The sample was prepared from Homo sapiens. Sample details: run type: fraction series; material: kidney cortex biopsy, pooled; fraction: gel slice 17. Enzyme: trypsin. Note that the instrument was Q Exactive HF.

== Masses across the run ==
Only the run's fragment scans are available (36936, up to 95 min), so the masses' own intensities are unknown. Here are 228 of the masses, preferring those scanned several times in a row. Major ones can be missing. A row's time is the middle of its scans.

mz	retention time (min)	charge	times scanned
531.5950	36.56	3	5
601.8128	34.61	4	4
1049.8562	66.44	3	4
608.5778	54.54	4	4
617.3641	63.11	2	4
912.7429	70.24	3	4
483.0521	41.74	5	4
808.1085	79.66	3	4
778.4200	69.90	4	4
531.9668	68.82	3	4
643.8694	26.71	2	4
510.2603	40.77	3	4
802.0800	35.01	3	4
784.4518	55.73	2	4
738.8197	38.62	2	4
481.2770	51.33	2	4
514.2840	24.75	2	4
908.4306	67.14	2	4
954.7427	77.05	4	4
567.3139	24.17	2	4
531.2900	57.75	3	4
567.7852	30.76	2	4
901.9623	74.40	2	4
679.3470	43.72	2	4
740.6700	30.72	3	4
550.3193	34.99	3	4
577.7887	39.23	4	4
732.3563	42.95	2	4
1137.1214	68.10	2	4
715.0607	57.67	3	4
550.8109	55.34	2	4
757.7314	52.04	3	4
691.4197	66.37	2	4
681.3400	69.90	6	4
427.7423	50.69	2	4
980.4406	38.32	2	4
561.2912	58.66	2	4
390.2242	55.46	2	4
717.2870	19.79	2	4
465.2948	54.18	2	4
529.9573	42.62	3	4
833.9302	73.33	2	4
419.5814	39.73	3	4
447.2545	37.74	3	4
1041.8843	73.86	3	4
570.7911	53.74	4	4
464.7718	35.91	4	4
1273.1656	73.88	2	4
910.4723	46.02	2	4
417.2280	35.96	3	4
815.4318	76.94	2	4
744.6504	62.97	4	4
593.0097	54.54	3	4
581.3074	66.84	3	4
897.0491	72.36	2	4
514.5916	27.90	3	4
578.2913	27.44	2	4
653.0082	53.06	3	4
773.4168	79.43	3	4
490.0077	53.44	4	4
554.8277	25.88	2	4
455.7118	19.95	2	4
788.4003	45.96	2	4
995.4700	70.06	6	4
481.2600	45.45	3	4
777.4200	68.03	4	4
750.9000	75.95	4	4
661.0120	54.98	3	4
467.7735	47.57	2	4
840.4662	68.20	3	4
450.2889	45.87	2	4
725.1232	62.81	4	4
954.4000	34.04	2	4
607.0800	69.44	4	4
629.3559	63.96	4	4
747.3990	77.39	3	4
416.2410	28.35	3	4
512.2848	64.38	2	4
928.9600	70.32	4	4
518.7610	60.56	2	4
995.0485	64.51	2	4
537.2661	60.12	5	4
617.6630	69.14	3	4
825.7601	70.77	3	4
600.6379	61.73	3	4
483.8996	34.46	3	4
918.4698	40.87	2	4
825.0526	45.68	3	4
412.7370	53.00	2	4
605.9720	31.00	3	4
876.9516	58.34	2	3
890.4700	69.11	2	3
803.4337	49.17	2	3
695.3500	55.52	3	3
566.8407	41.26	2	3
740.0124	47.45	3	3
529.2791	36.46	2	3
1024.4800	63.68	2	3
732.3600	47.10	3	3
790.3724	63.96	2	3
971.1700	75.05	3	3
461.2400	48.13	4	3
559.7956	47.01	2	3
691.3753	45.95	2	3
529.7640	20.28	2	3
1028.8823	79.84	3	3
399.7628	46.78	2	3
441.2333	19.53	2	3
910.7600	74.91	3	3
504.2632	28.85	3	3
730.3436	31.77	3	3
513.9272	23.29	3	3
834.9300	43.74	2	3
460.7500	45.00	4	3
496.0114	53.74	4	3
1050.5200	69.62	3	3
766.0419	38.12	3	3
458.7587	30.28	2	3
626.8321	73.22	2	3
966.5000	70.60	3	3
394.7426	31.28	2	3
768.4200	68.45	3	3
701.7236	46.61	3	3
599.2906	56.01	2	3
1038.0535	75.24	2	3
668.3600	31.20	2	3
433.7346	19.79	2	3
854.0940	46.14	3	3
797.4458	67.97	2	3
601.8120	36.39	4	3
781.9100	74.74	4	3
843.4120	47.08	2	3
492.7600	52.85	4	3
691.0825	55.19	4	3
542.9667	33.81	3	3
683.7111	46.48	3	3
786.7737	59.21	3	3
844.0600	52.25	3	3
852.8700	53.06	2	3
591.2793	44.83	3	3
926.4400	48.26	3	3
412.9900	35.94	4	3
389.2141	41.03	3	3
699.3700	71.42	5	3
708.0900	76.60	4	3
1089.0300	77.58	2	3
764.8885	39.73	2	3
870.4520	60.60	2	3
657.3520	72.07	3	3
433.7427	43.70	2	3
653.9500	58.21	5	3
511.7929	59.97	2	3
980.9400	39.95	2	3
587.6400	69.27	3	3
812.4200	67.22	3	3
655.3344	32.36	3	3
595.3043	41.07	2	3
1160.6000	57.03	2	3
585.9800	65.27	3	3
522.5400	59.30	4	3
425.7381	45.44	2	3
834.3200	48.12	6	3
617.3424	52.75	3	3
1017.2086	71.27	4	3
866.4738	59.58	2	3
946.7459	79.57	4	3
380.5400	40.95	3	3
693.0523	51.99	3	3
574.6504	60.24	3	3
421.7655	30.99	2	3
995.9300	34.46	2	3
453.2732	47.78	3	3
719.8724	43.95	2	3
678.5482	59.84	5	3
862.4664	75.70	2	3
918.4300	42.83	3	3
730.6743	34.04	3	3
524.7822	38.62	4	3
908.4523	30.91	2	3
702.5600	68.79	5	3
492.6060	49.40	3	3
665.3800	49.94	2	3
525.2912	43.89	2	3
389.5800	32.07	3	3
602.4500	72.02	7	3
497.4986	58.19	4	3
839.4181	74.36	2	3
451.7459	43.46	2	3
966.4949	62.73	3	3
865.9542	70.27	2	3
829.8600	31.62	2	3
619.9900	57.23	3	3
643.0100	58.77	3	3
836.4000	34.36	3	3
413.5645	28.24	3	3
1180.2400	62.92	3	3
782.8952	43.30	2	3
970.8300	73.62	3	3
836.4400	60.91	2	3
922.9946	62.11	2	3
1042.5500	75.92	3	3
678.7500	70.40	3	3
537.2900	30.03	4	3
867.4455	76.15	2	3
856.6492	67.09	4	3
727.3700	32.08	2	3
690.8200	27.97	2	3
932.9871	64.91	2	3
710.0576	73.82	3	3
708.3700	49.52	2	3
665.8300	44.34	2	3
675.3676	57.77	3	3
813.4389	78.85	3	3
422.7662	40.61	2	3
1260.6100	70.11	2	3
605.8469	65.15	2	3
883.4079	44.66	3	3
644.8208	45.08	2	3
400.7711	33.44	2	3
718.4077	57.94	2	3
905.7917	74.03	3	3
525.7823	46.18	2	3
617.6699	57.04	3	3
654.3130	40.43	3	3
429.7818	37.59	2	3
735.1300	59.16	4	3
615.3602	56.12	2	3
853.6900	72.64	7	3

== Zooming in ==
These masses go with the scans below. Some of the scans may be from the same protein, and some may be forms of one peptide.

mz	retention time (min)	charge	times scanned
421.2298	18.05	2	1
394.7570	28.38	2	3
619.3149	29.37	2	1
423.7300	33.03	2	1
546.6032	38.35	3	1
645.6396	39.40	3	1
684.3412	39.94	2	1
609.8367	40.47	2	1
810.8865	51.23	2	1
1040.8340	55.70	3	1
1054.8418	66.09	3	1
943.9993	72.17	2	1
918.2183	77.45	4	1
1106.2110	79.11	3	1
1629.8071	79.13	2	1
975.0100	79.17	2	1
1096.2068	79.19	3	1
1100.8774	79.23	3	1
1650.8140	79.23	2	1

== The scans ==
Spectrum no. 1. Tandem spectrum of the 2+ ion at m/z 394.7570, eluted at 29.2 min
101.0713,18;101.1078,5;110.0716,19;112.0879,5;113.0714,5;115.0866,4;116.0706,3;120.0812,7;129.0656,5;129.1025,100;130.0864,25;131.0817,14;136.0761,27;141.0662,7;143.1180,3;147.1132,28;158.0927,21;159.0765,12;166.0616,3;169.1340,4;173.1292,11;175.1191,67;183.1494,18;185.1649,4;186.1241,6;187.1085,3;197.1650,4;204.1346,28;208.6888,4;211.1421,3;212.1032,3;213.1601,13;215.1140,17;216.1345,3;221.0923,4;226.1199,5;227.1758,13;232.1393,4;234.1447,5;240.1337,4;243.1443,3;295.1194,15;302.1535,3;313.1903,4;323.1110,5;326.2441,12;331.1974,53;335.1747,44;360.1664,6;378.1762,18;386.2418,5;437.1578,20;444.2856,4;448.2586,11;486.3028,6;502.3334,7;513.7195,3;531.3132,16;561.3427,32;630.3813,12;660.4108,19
Interpreted peaks: y1 +K 147.1132; y2 +G 204.1346; y3 +M 335.1747; y4 +L 448.2586; y5 +L 561.3427; y6 +V 660.4108; y1-H2O 129.1025; y1-NH3 130.0864; y2-H2O 186.1241; y2-NH3 187.1085; b2-NH3 211.1421; b6-NH3++ 313.1903; a1 101.1078; precursor-NH3++ 386.2418; internal-LMG 302.1535; internal-VLL 326.2441
Peptide call: KVLLMGK, probability 99%
Protein: Ras-related GTP-binding protein A (RRAGA, Q7L523) (or a close relative)

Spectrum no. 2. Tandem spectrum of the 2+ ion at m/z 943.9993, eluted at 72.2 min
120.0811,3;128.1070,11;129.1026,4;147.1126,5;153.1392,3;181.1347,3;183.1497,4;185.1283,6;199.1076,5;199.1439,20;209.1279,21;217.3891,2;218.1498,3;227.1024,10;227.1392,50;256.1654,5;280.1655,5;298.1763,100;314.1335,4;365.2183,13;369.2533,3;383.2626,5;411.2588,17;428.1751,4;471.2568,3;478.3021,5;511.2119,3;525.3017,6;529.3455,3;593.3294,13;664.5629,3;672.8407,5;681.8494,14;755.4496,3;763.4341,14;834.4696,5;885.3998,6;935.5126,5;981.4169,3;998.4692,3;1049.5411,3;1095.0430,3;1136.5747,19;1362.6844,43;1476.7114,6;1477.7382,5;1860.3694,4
Interpreted peaks: y1 +K 147.1126; y2 +A 218.1498; y3 +F 365.2183; y4 +I 478.3021; y5 +D 593.3294; y7 +GL 763.4341; y8 +A 834.4696; y9 +T 935.5126; y13 1362.6844; y13++ 681.8494; b2 +(ac)-LA 227.1392; b3 +A 298.1763; b4 +L 411.2588; b5 +N 525.3017; y1-H2O 129.1026; y13-H2O++ 672.8407; b2-H2O 209.1279; b3-H2O 280.1655; a1 128.1070; a2 199.1439; a4 383.2626; internal-AL 185.1283; internal-PE-CO 199.1076; internal-PE 227.1024; internal-AAL 256.1654; internal-PES 314.1335; internal-NPES 428.1751; immonium F 120.0811
Peptide call: (ac)-LAALNPESNTAGLDIFAK, probability 85% or something else, probability 15%
Protein: Chloride intracellular channel protein 1 (CLIC1, O00299)

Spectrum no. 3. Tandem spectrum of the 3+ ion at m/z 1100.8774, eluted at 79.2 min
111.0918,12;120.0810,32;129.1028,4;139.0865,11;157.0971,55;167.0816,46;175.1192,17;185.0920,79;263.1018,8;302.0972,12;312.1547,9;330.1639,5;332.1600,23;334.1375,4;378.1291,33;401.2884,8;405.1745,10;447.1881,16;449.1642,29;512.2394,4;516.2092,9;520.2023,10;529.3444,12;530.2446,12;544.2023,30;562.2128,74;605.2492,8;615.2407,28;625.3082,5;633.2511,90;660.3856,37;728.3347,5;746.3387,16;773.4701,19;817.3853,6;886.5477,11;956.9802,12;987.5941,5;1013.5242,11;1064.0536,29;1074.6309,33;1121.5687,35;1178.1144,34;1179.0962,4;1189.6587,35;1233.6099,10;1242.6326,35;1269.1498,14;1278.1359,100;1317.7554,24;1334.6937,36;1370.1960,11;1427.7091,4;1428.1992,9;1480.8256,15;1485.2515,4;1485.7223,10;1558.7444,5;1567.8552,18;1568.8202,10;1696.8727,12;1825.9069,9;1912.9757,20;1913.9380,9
Interpreted peaks: y1 +R 175.1192; y3 +LL 401.2884; y4 +Q 529.3444; y5 +M 660.3856; y6 +I 773.4701; y7 +L 886.5477; y8 +T 987.5941; y9 +S 1074.6309; y10 +D 1189.6587; y11 +K 1317.7554; y12 +Y 1480.8256; y13 +S 1567.8552; y14 +E 1696.8727; y15 +E 1825.9069; y16 +S 1912.9757; y16++ 956.9802; y17++ +L 1013.5242; y18++ +T 1064.0536; y19++ +D 1121.5687; y20++ +L 1178.1144; y21++ +E 1242.6326; y22++ +A 1278.1359; y23++ +I 1334.6937; y24++ +A 1370.1960; y25++ +D 1427.7091; y26++ +D 1485.2515; y27++ +F 1558.7444; b2 +(ac)-AA 185.0920; b3 +F 332.1600; b4 +D 447.1881; b5 +D 562.2128; b6 +A 633.2511; b7 +I 746.3387; b8 +A 817.3853; y21-H2O++ 1233.6099; y22-H2O++ 1269.1498; b2-H2O 167.0816; b5-H2O 544.2023; b6-H2O 615.2407; b7-H2O 728.3347; a2 157.0971; internal-FD 263.1018; internal-DDA 302.0972; internal-LDT-H2O 312.1547; internal-LDT 330.1639; internal-AFD 334.1375; internal-FDD 378.1291; internal-AFDD 449.1642; immonium F 120.0810; y25++ 13C 1428.1992
Peptide call: (ac)-AAFDDAIAELDTLSEESYKDSTLIMQLLR, probability 85% or something else, probability 15%
Protein: 14-3-3 protein epsilon (YWHAE, P62258)

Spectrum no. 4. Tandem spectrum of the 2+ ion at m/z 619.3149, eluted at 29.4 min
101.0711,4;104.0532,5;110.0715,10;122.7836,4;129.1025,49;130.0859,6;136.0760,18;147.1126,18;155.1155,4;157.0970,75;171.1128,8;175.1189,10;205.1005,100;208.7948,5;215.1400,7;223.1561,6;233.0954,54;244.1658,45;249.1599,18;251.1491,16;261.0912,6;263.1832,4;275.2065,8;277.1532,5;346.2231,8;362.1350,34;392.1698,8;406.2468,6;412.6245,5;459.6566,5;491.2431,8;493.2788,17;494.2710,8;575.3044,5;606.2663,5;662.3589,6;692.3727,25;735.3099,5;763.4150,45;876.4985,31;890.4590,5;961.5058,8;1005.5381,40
Interpreted peaks: y1 +K 147.1126; y2 +K 275.2065; y3 +M 406.2468; y4 +S 493.2788; y6 +AQ 692.3727; y7 +A 763.4150; y8 +L 876.4985; y9 +E 1005.5381; b2 +TM 233.0954; b3 +E 362.1350; y1-H2O 129.1025; y1-NH3 130.0859; y9-H2O++ 494.2710; a2 205.1005; internal-ME 261.0912; immonium Q 101.0711; immonium M 104.0532
Peptide call: TMELAAQSMKK, probability 99%
Protein: Charged multivesicular body protein 4a (CHMP4A, Q9BY43)

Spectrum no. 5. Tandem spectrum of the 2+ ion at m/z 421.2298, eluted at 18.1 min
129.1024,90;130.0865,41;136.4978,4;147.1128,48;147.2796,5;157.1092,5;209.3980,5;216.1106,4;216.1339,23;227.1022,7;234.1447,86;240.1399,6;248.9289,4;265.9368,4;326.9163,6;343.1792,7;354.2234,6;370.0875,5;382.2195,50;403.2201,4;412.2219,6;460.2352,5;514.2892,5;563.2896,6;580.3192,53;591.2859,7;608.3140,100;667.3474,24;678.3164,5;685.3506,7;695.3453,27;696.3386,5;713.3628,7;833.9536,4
Interpreted peaks: y1 +K 147.1128; y2 +S 234.1447; y4 +PE 460.2352; y7 +PGA 685.3506; y7++ 343.1792; b4 382.2195; b5++ +P 240.1399; b6 +E 608.3140; b7 +S 695.3453; y1-H2O 129.1024; y1-NH3 130.0865; y2-H2O 216.1339; y7-H2O 667.3474; b6-NH3 591.2859; b7-NH3 678.3164; a4 354.2234; a6 580.3192; precursor-H2O++ 412.2219; internal-PE 227.1022
Peptide call: RPGAPESK, probability 99%
Protein: Isoform p35 of HLA class II histocompatibility antigen gamma chain (CD74, P04233-2) (or a close relative)

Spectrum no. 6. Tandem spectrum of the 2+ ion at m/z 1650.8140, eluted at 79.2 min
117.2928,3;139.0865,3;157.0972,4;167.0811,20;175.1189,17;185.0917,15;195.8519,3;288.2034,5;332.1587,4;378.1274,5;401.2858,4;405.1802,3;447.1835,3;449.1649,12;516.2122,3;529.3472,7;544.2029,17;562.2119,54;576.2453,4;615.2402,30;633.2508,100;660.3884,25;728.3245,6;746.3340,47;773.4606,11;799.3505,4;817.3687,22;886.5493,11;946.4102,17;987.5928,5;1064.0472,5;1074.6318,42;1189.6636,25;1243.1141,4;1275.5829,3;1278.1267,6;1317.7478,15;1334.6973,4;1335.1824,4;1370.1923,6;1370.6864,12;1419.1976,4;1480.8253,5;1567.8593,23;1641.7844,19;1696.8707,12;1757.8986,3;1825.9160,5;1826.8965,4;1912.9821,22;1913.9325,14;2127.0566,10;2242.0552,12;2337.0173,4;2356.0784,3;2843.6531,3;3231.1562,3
The same neutral mass as scan 3, in a different charge state and at about the same time. Recurring here: that scan's y13, y14, y15, y16, y18++, y22++, y23++ and y24++.
Interpreted peaks: y1 +R 175.1189; y2 +L 288.2034; y3 +L 401.2858; y4 +Q 529.3472; y5 +M 660.3884; y6 +I 773.4606; y7 +L 886.5493; y8 +T 987.5928; y9 +S 1074.6318; y10 +D 1189.6636; y11 +K 1317.7478; y12 +Y 1480.8253; y13 +S 1567.8593; y14 +E 1696.8707; y15 +E 1825.9160; y16 +S 1912.9821; y18++ +TL 1064.0472; y22++ 1278.1267; y23++ +I 1334.6973; y24++ +A 1370.1923; b2 +(ac)-AA 185.0917; b3 +F 332.1587; b4 +D 447.1835; b5 +D 562.2119; b6 +A 633.2508; b7 +I 746.3340; b8 +A 817.3687; b9 +E 946.4102; b12 +LDT 1275.5829; y25-NH3++ 1419.1976; b2-H2O 167.0811; b5-H2O 544.2029; b6-H2O 615.2402; b7-H2O 728.3245; b8-H2O 799.3505; a2 157.0972; precursor-H2O++ 1641.7844; internal-FDD 378.1274; internal-AFDD 449.1649; y24++ 13C 1370.6864
Peptide call: (ac)-AAFDDAIAELDTLSEESYKDSTLIMQLLR, probability 90%
Protein: 14-3-3 protein epsilon (YWHAE, P62258)

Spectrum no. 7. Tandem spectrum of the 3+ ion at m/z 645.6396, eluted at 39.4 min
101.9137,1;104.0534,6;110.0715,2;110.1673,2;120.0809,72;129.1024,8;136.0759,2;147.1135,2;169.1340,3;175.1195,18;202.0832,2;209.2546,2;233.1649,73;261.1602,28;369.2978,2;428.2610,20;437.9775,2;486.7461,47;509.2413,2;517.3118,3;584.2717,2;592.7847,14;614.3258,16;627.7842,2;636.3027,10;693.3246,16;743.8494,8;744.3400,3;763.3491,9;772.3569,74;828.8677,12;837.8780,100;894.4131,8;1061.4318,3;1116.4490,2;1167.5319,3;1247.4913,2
Interpreted peaks: none
Peptide call: not identified

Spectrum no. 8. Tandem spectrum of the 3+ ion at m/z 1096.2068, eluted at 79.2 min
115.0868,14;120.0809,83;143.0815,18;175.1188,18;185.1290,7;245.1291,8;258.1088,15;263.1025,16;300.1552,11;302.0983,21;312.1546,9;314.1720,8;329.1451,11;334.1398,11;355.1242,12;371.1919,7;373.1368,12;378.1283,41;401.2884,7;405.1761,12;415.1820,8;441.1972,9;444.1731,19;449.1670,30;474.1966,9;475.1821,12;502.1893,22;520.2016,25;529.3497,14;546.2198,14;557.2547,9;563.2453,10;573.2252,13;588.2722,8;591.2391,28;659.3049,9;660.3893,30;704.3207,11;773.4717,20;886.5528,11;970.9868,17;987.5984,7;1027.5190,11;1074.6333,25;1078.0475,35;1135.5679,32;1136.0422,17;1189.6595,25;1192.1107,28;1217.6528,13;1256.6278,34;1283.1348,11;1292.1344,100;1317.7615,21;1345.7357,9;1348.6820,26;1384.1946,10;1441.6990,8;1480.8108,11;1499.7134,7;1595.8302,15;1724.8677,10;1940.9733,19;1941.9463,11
Compared with scan 3, the neutral mass is about 14.01 Da lighter. Recurring here: scan 3's y5, y6, y7, y8, y9, y10, y11 and y12.
Interpreted peaks: y1 +R 175.1188; y3 +LL 401.2884; y4 +Q 529.3497; y5 +M 660.3893; y6 +I 773.4717; y7 +L 886.5528; y8 +T 987.5984; y9 +S 1074.6333; y10 +D 1189.6595; y11 +K 1317.7615; y12 +Y 1480.8108; y13 +S(fo) 1595.8302; y14 +E 1724.8677; y16 +SE 1940.9733; y16++ 970.9868; y17++ +L 1027.5190; y18++ +T 1078.0475; y19++ +D 1135.5679; y20++ +L 1192.1107; y21++ +E 1256.6278; y22++ +A 1292.1344; y23++ +I 1348.6820; y24++ +A 1384.1946; y25++ +D 1441.6990; b2 +AA 143.0815; b4 +FD 405.1761; b5 +D 520.2016; b6 +A 591.2391; b7 +I 704.3207; y22-H2O++ 1283.1348; b5-H2O 502.1893; b6-H2O 573.2252; a2 115.0868; a6 563.2453; internal-AI 185.1290; internal-IM 245.1291; internal-FD 263.1025; internal-DAI 300.1552; internal-DDA 302.0983; internal-IAE 314.1720; internal-AFD 334.1398; internal-DAIA 371.1919; internal-FDD 378.1283; internal-DDAI 415.1820; internal-AFDD 449.1670; immonium F 120.0809
Peptide call: AAFDDAIAELDTLSEES(fo)YKDSTLIMQLLR, probability 85% or something else, probability 15%
Protein: 14-3-3 protein epsilon (YWHAE, P62258)

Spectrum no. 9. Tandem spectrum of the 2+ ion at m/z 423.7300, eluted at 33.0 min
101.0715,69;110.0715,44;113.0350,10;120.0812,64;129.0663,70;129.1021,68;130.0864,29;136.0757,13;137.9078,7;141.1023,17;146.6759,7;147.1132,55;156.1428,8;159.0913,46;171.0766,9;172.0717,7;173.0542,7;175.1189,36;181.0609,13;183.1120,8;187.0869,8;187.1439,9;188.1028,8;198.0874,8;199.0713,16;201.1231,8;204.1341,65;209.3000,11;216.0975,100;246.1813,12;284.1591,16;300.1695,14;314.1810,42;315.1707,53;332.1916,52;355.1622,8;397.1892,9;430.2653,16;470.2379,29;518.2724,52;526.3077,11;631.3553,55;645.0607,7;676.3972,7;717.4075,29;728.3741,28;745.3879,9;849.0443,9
Interpreted peaks: y1 +K 147.1132; y2 +G 204.1341; y3 +Q 332.1916; y4 +W 518.2724; y5 +L 631.3553; y6 +N 745.3879; b2 +TN 216.0975; y1-H2O 129.1021; y1-NH3 130.0864; y3-H2O 314.1810; y3-NH3 315.1707; y6-NH3 728.3741; b2-H2O 198.0874; b2-NH3 199.0713; a2 188.1028; internal-LW 300.1695; immonium Q 101.0715; immonium W 159.0913
Peptide call: TNLWQGK, probability 90%
Protein: Inactive C-alpha-formylglycine-generating enzyme 2 (SUMF2, Q8NBJ7)

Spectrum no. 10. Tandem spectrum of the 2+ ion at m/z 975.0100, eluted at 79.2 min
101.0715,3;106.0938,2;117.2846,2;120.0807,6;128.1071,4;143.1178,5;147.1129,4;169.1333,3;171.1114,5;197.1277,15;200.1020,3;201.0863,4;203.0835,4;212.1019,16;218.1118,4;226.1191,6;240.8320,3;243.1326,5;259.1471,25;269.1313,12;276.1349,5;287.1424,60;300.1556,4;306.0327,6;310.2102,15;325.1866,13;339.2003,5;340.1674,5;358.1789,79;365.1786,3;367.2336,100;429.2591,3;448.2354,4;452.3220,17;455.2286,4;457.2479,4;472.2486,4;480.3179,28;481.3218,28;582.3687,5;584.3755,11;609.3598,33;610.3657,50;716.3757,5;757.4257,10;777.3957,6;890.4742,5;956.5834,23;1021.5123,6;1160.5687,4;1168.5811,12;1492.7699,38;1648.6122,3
Interpreted peaks: y1 +K 147.1129; y4 +DSV 448.2354; y7 +ETV 777.3957; y8 +L 890.4742; y9 +M 1021.5123; y10 +F 1168.5811; y13 +PNL 1492.7699; b2 +(+26)-LM(ox) 287.1424; b3 +A 358.1789; b4 +V 457.2479; b2-H2O 269.1313; b3-H2O 340.1674; a2 259.1471; internal-PNL 325.1866; internal-PNLFML 716.3757; immonium F 120.0807
Peptide call: (+26)-LM(ox)AVPNLFMLETVDSVK, probability 90%
Protein: Pyridoxal phosphate homeostasis protein (PLPBP, O94903)

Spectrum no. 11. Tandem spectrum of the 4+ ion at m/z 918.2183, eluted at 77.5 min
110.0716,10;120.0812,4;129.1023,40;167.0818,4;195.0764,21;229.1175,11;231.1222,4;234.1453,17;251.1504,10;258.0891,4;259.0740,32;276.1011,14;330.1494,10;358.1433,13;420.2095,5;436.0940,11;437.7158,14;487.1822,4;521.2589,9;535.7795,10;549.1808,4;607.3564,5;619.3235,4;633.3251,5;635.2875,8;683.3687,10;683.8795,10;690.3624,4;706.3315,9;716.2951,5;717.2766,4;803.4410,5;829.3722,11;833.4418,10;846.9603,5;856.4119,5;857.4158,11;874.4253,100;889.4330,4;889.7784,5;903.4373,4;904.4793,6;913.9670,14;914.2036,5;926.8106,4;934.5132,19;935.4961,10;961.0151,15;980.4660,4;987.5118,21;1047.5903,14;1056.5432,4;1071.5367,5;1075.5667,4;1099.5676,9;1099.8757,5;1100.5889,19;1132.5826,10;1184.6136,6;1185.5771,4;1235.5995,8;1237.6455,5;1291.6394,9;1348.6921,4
Interpreted peaks: y2 +SK 234.1453; y4 +GE 420.2095; y5 +T 521.2589; y6 +N 635.2875; y7 +A 706.3315; y9 +PA 874.4253; y9++ 437.7158; y10 +I 987.5118; y11 +L 1100.5889; y12 +H 1237.6455; y12++ 619.3235; y13++ +K 683.3687; y16++ +VLD 846.9603; y17++ +D 904.4793; y18++ +L 961.0151; y23++ 1291.6394; b2 +QM(ox) 276.1011; b21+++ 857.4158; y1-H2O 129.1023; y9-H2O 856.4119; y13-NH3 1348.6921; b2-H2O 258.0891; b2-NH3 259.0740; b3-NH3 358.1433; b4-NH3 487.1822; b6-H2O 716.2951; b6-NH3 717.2766; b7-H2O 829.3722; b9-NH3 1071.5367; b9-H2O++ 535.7795; b10-NH3 1184.6136; b16-H2O++ 980.4660; precursor-NH3++++ 913.9670; internal-VE 229.1175; internal-HL 251.1504; internal-C(cam)C(cam)D 436.0940; immonium H 110.0716
Peptide call: QM(ox)VETELKLIC(cam)C(cam)DILDVLDKHLIPAANTGESK, probability 90%
Protein: 14-3-3 protein epsilon (YWHAE, P62258)

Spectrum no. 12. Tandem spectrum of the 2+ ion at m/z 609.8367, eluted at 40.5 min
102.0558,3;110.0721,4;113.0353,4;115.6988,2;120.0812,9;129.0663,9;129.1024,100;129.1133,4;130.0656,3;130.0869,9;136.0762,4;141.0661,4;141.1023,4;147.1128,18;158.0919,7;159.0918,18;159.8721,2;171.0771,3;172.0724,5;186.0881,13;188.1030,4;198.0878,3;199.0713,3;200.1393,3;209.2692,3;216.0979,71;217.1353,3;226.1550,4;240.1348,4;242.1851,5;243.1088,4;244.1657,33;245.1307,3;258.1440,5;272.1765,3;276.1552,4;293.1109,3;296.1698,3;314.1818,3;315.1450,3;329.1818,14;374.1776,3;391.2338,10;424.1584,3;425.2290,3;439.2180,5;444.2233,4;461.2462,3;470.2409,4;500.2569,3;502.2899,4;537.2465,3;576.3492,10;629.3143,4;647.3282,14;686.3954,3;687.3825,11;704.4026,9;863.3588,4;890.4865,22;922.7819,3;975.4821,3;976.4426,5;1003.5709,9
Against scan 9, this peptide measures about 372.21 Da heavier. The peaks in common include that scan's b2 and y1. Shifted by that mass: that scan's y2 to 576.3492 (y5 here), y3 to 704.4026 (y6 here), y4 to 890.4865 (y7 here), y5 to 1003.5709 (y8 here).
Interpreted peaks: y1 +K 147.1128; y2 +P 244.1657; y3 +F 391.2338; y5 +GK 576.3492; y6 +Q 704.4026; y7 +W 890.4865; y8 +L 1003.5709; y8++ 502.2899; b2 +TN 216.0979; b3 +L 329.1818; y1-H2O 129.1024; y1-NH3 130.0869; y2-H2O 226.1550; y6-NH3 687.3825; b2-H2O 198.0878; b2-NH3 199.0713; a2 188.1030; internal-QG-CO 158.0919; internal-QG 186.0881; internal-FP-CO 217.1353; internal-FP 245.1307; internal-QGK 314.1818; internal-WQ 315.1450; immonium F 120.0812; immonium W 159.0918
Peptide call: TNLWQGKFPK, probability 99%
Protein: Inactive C-alpha-formylglycine-generating enzyme 2 (SUMF2, Q8NBJ7)

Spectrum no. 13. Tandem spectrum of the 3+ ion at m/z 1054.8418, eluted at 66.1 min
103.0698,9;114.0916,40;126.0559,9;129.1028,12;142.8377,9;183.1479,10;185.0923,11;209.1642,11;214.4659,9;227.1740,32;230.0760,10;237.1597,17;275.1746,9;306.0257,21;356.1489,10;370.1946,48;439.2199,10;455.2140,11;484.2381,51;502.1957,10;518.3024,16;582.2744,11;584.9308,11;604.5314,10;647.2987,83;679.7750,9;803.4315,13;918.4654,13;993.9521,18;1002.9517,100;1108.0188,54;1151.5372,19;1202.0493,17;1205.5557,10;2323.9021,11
Interpreted peaks: y4 518.3024; y7 +EGV 803.4315; y8 +D 918.4654; y11 +SAE 1205.5557; y18++ 1002.9517; y20++ +PL 1108.0188; y21++ +S 1151.5372; y22++ +T 1202.0493; b3 +(ac)-VLD 370.1946; b4 +N 484.2381; b5 +Y 647.2987; y1-H2O 129.1028; y18-H2O++ 993.9521; b2-H2O 237.1597; a1 114.0916; a2 227.1740; internal-SP 185.0923; internal-DN 230.0760; internal-PEEV 455.2140
Peptide call: (ac)-VLDNYLTSPLPEEVDETSAEDEGVSQRK, probability 40% or something else, probability 60%
Protein: Chloride intracellular channel protein 1 (CLIC1, O00299), if the peptide is right

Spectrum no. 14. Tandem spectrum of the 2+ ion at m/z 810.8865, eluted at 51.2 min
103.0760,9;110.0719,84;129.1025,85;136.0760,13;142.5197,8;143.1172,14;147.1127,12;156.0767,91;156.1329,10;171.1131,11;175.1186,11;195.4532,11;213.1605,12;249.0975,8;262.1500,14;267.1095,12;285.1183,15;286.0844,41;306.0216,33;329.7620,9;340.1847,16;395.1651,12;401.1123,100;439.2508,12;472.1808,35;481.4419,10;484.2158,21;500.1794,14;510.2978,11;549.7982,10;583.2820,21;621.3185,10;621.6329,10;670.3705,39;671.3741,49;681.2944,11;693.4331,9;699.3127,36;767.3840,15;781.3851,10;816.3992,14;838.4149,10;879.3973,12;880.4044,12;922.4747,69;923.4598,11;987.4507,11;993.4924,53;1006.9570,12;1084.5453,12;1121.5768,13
Interpreted peaks: y1 +H 156.0767; y2 +E 285.1183; y4 +AQ 484.2158; y5 +V 583.2820; y9 993.4924; b3 +C(pyrocam)AA 286.0844; b4 +D 401.1123; b5 +V 500.1794; b7 +KA 699.3127; y2-H2O 267.1095; y3-H2O 395.1651; b7-H2O 681.2944; internal-VA-CO 143.1172; internal-VA 171.1131; internal-PLE 340.1847; internal-PLEV 439.2508; immonium H 110.0719
Peptide call: C(pyrocam)AADVKAPLEVAQEH, probability 70% or something else, probability 30%
Protein: Pyridoxal phosphate homeostasis protein (PLPBP, O94903), if the peptide is right

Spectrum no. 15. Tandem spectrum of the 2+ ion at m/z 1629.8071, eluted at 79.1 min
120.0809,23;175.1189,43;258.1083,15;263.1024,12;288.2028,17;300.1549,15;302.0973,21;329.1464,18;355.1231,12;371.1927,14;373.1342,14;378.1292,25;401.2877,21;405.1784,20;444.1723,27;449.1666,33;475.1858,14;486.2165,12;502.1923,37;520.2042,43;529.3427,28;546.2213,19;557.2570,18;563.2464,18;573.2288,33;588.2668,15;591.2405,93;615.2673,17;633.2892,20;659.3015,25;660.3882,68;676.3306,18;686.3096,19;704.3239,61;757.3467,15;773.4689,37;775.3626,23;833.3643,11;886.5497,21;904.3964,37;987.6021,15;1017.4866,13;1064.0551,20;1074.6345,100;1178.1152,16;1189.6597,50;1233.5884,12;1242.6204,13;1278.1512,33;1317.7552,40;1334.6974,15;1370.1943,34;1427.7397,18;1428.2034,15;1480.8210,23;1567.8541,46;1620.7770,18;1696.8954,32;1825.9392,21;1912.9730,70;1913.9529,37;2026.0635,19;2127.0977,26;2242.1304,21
Relative to scan 8, the neutral mass is about 28.00 Da lighter. Recurring here: scan 8's y5, y6, y7, y8, y9, y10, y11 and y12. Moved by the same mass, divided by the ion's charge: scan 8's y13 to 1567.8541, y14 to 1696.8954, y16 to 1912.9730, y18++ to 1064.0551, y20++ to 1178.1152.
Interpreted peaks: y1 +R 175.1189; y2 +L 288.2028; y3 +L 401.2877; y4 +Q 529.3427; y5 +M 660.3882; y6 +I 773.4689; y7 +L 886.5497; y8 +T 987.6021; y9 +S 1074.6345; y10 +D 1189.6597; y11 +K 1317.7552; y12 +Y 1480.8210; y13 +S 1567.8541; y14 +E 1696.8954; y15 +E 1825.9392; y16 +S 1912.9730; y17 +L 2026.0635; y18 +T 2127.0977; y18++ 1064.0551; y19 +D 2242.1304; y20++ +L 1178.1152; y21++ +E 1242.6204; y22++ +A 1278.1512; y23++ +I 1334.6974; y25++ +DA 1427.7397; b4 405.1784; b5 +D 520.2042; b6 +A 591.2405; b7 +I 704.3239; b8 +A 775.3626; b9 +E 904.3964; b10 +L 1017.4866; b5-H2O 502.1923; b6-H2O 573.2288; b7-H2O 686.3096; b8-H2O 757.3467; a6 563.2464; a7 676.3306; internal-FD 263.1024; internal-DAI 300.1549; internal-DDA 302.0973; internal-DAIA 371.1927; internal-FDD 378.1292; internal-AFDD 449.1666; immonium F 120.0809
Peptide call: AAFDDAIAELDTLSEESYKDSTLIMQLLR, probability 99%
Protein: 14-3-3 protein epsilon (YWHAE, P62258)

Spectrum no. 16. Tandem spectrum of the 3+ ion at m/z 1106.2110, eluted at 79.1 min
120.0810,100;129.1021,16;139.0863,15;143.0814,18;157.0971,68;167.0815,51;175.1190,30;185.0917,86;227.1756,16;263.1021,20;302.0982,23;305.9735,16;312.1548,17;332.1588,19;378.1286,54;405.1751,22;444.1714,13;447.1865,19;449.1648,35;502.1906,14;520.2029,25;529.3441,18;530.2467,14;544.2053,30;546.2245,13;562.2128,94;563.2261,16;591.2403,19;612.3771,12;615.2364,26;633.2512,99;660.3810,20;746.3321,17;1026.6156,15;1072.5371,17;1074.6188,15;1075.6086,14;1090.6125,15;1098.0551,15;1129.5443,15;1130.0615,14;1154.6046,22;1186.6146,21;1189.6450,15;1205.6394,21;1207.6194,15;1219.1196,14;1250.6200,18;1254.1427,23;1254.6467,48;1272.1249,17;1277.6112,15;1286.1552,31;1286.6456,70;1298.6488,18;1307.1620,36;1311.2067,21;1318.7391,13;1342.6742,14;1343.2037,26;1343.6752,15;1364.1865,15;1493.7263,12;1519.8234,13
Interpreted peaks: y1 +R 175.1190; y4 +QLL 529.3441; y9 1090.6125; y10 +D 1205.6394; y19++ 1129.5443; y21++ +EL 1250.6200; y22++ +A 1286.1552; y23++ +I 1342.6742; b2 +(ac)-AA 185.0917; b3 +F 332.1588; b4 +D 447.1865; b5 +D 562.2128; b6 +A 633.2512; b7 +I 746.3321; y5-CH4SO 612.3771; y22-CH4SO++ 1254.1427; y22-NH3++ 1277.6112; b2-H2O 167.0815; b5-H2O 544.2053; b6-H2O 615.2364; a2 157.0971; internal-LI 227.1756; internal-FD 263.1021; internal-DDA 302.0982; internal-FDD 378.1286; internal-AFDD 449.1648; immonium F 120.0810; y22-CH4SO++ 13C 1254.6467; y22++ 13C 1286.6456
Peptide call: (ac)-AAFDDAIAELDTLSEESYKDSTLIM(ox)QLLR, probability 40% or something else, probability 60%
Protein: 14-3-3 protein epsilon (YWHAE, P62258), if the peptide is right

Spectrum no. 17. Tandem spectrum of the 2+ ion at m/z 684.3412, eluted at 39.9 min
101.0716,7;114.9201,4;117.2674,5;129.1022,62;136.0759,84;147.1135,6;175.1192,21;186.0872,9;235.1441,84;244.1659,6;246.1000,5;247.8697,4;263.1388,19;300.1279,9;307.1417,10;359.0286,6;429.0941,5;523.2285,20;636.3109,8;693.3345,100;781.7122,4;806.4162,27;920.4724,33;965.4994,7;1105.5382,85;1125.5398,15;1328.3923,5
Interpreted peaks: y1 +R 175.1192; y4 +STC(cam) 523.2285; y5 +L 636.3109; y6 +G 693.3345; y7 +I 806.4162; y8 +N 920.4724; y10 +GQ 1105.5382; b2 +YV 263.1388; a2 235.1441; internal-GQ 186.0872; internal-GQN 300.1279; immonium Q 101.0716; immonium Y 136.0759
Peptide call: YVGQNIGLSTC(cam)R, probability 99%
Protein: NmrA-like family domain-containing protein 1 (NMRAL1, Q9HBL8)

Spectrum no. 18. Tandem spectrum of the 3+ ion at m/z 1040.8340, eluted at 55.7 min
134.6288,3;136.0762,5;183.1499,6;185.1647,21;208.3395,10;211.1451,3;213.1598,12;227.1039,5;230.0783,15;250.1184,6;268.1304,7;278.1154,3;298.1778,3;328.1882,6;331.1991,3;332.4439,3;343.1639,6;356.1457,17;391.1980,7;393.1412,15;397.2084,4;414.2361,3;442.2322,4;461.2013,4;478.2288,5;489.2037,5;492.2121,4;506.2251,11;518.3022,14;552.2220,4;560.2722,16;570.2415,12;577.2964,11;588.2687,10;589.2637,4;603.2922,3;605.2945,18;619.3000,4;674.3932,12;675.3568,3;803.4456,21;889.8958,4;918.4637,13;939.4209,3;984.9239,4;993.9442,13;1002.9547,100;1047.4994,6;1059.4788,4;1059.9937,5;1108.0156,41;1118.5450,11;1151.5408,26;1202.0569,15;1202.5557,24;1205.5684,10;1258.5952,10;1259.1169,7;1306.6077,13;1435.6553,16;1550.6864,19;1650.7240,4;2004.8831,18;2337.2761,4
Interpreted peaks: y4 518.3022; y6 +GV 674.3932; y7 +E 803.4456; y8 +D 918.4637; y9 +E 1047.4994; y10 +A 1118.5450; y11 +S 1205.5684; y11++ 603.2922; y12 +T 1306.6077; y13 +E 1435.6553; y14 +D 1550.6864; y16++ +EV 889.8958; y18 +PE 2004.8831; y18++ 1002.9547; y19++ +L 1059.4788; y20++ +P 1108.0156; y21++ +S 1151.5408; y22++ +T 1202.0569; y23++ +L 1258.5952; b2 +VL 213.1598; b3 +D 328.1882; b4 +N 442.2322; b5 +Y 605.2945; y18-H2O++ 993.9442; b5-NH3 588.2687; a2 185.1647; a4 414.2361; a5 577.2964; internal-PL-CO 183.1499; internal-PL 211.1451; internal-PE 227.1039; internal-DN 230.0783; internal-PEE 356.1457; internal-NYL 391.1980; internal-DNY 393.1412; internal-LDNY 506.2251; internal-PEEVD 570.2415; immonium Y 136.0762; y22++ 13C 1202.5557
Peptide call: VLDNYLTSPLPEEVDETSAEDEGVSQRK, probability 99%
Protein: Chloride intracellular channel protein 1 (CLIC1, O00299)

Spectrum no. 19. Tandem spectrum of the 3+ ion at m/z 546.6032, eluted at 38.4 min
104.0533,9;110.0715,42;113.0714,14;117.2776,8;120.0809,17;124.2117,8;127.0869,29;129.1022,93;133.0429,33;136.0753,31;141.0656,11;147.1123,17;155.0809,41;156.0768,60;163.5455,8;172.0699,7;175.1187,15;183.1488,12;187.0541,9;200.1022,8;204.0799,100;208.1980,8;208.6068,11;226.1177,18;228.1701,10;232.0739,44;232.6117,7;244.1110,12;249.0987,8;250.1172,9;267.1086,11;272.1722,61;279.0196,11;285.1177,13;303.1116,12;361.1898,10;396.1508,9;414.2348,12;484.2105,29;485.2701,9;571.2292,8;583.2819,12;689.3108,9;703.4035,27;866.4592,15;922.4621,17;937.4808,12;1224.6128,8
Interpreted peaks: y1 +H 156.0768; y2 +E 285.1177; y4 +AQ 484.2105; y5 +V 583.2819; y8 +PLE 922.4621; b2 +C(cam)A 232.0739; b3 +A 303.1116; y2-H2O 267.1086; y3-NH3 396.1508; a1 133.0429; a2 204.0799; internal-ADVK 414.2348; immonium H 110.0715
Peptide call: C(cam)AADVKAPLEVAQEH, probability 99%
Protein: Pyridoxal phosphate homeostasis protein (PLPBP, O94903)

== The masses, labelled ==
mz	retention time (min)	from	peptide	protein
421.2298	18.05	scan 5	RPGAPESK	CD74 (or a close relative)
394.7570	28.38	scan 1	KVLLMGK	RRAGA (or a close relative)
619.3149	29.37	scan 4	TMELAAQSMKK	CHMP4A
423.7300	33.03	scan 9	TNLWQGK	SUMF2
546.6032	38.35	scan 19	C(cam)AADVKAPLEVAQEH	PLPBP
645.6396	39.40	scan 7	not assigned	-
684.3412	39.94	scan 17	YVGQNIGLSTC(cam)R	NMRAL1
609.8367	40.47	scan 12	TNLWQGKFPK	SUMF2
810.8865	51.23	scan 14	C(pyrocam)AADVKAPLEVAQEH (uncertain)	PLPBP, if the peptide is right
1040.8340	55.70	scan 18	VLDNYLTSPLPEEVDETSAEDEGVSQRK	CLIC1
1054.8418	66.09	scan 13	(ac)-VLDNYLTSPLPEEVDETSAEDEGVSQRK (only a guess)	CLIC1, if the peptide is right
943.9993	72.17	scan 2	(ac)-LAALNPESNTAGLDIFAK	CLIC1
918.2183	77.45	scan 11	QM(ox)VETELKLIC(cam)C(cam)DILDVLDKHLIPAANTGESK	YWHAE
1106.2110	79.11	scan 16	(ac)-AAFDDAIAELDTLSEESYKDSTLIM(ox)QLLR (only a guess)	YWHAE, if the peptide is right
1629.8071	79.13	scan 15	AAFDDAIAELDTLSEESYKDSTLIMQLLR	YWHAE
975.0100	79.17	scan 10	(+26)-LM(ox)AVPNLFMLETVDSVK	PLPBP
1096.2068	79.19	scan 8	AAFDDAIAELDTLSEES(fo)YKDSTLIMQLLR	YWHAE
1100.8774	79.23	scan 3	(ac)-AAFDDAIAELDTLSEESYKDSTLIMQLLR	YWHAE
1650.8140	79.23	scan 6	(ac)-AAFDDAIAELDTLSEESYKDSTLIMQLLR	YWHAE

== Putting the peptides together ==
- Scans 2 and 18: 2 peptides of Chloride intracellular channel protein 1 (CLIC1, O00299). These scans cover residues 96-113 and 139-166 of its 241 residues. Scan 13 may belong here too.
- Scans 3, 6, 8, 11 and 15: 2 peptides of 14-3-3 protein epsilon (YWHAE, P62258). These scans cover residues 87-118 and 197-225 of its 255 residues. Scan 16 may belong here too.
- Scans 9 and 12: 2 peptides of Inactive C-alpha-formylglycine-generating enzyme 2 (SUMF2, Q8NBJ7). These scans cover residues 193-202 of its 301 residues.
- Scans 10 and 19: 2 peptides of Pyridoxal phosphate homeostasis protein (PLPBP, O94903). These scans cover residues 105-121 and 261-275 of its 275 residues. Scan 14 may belong here too.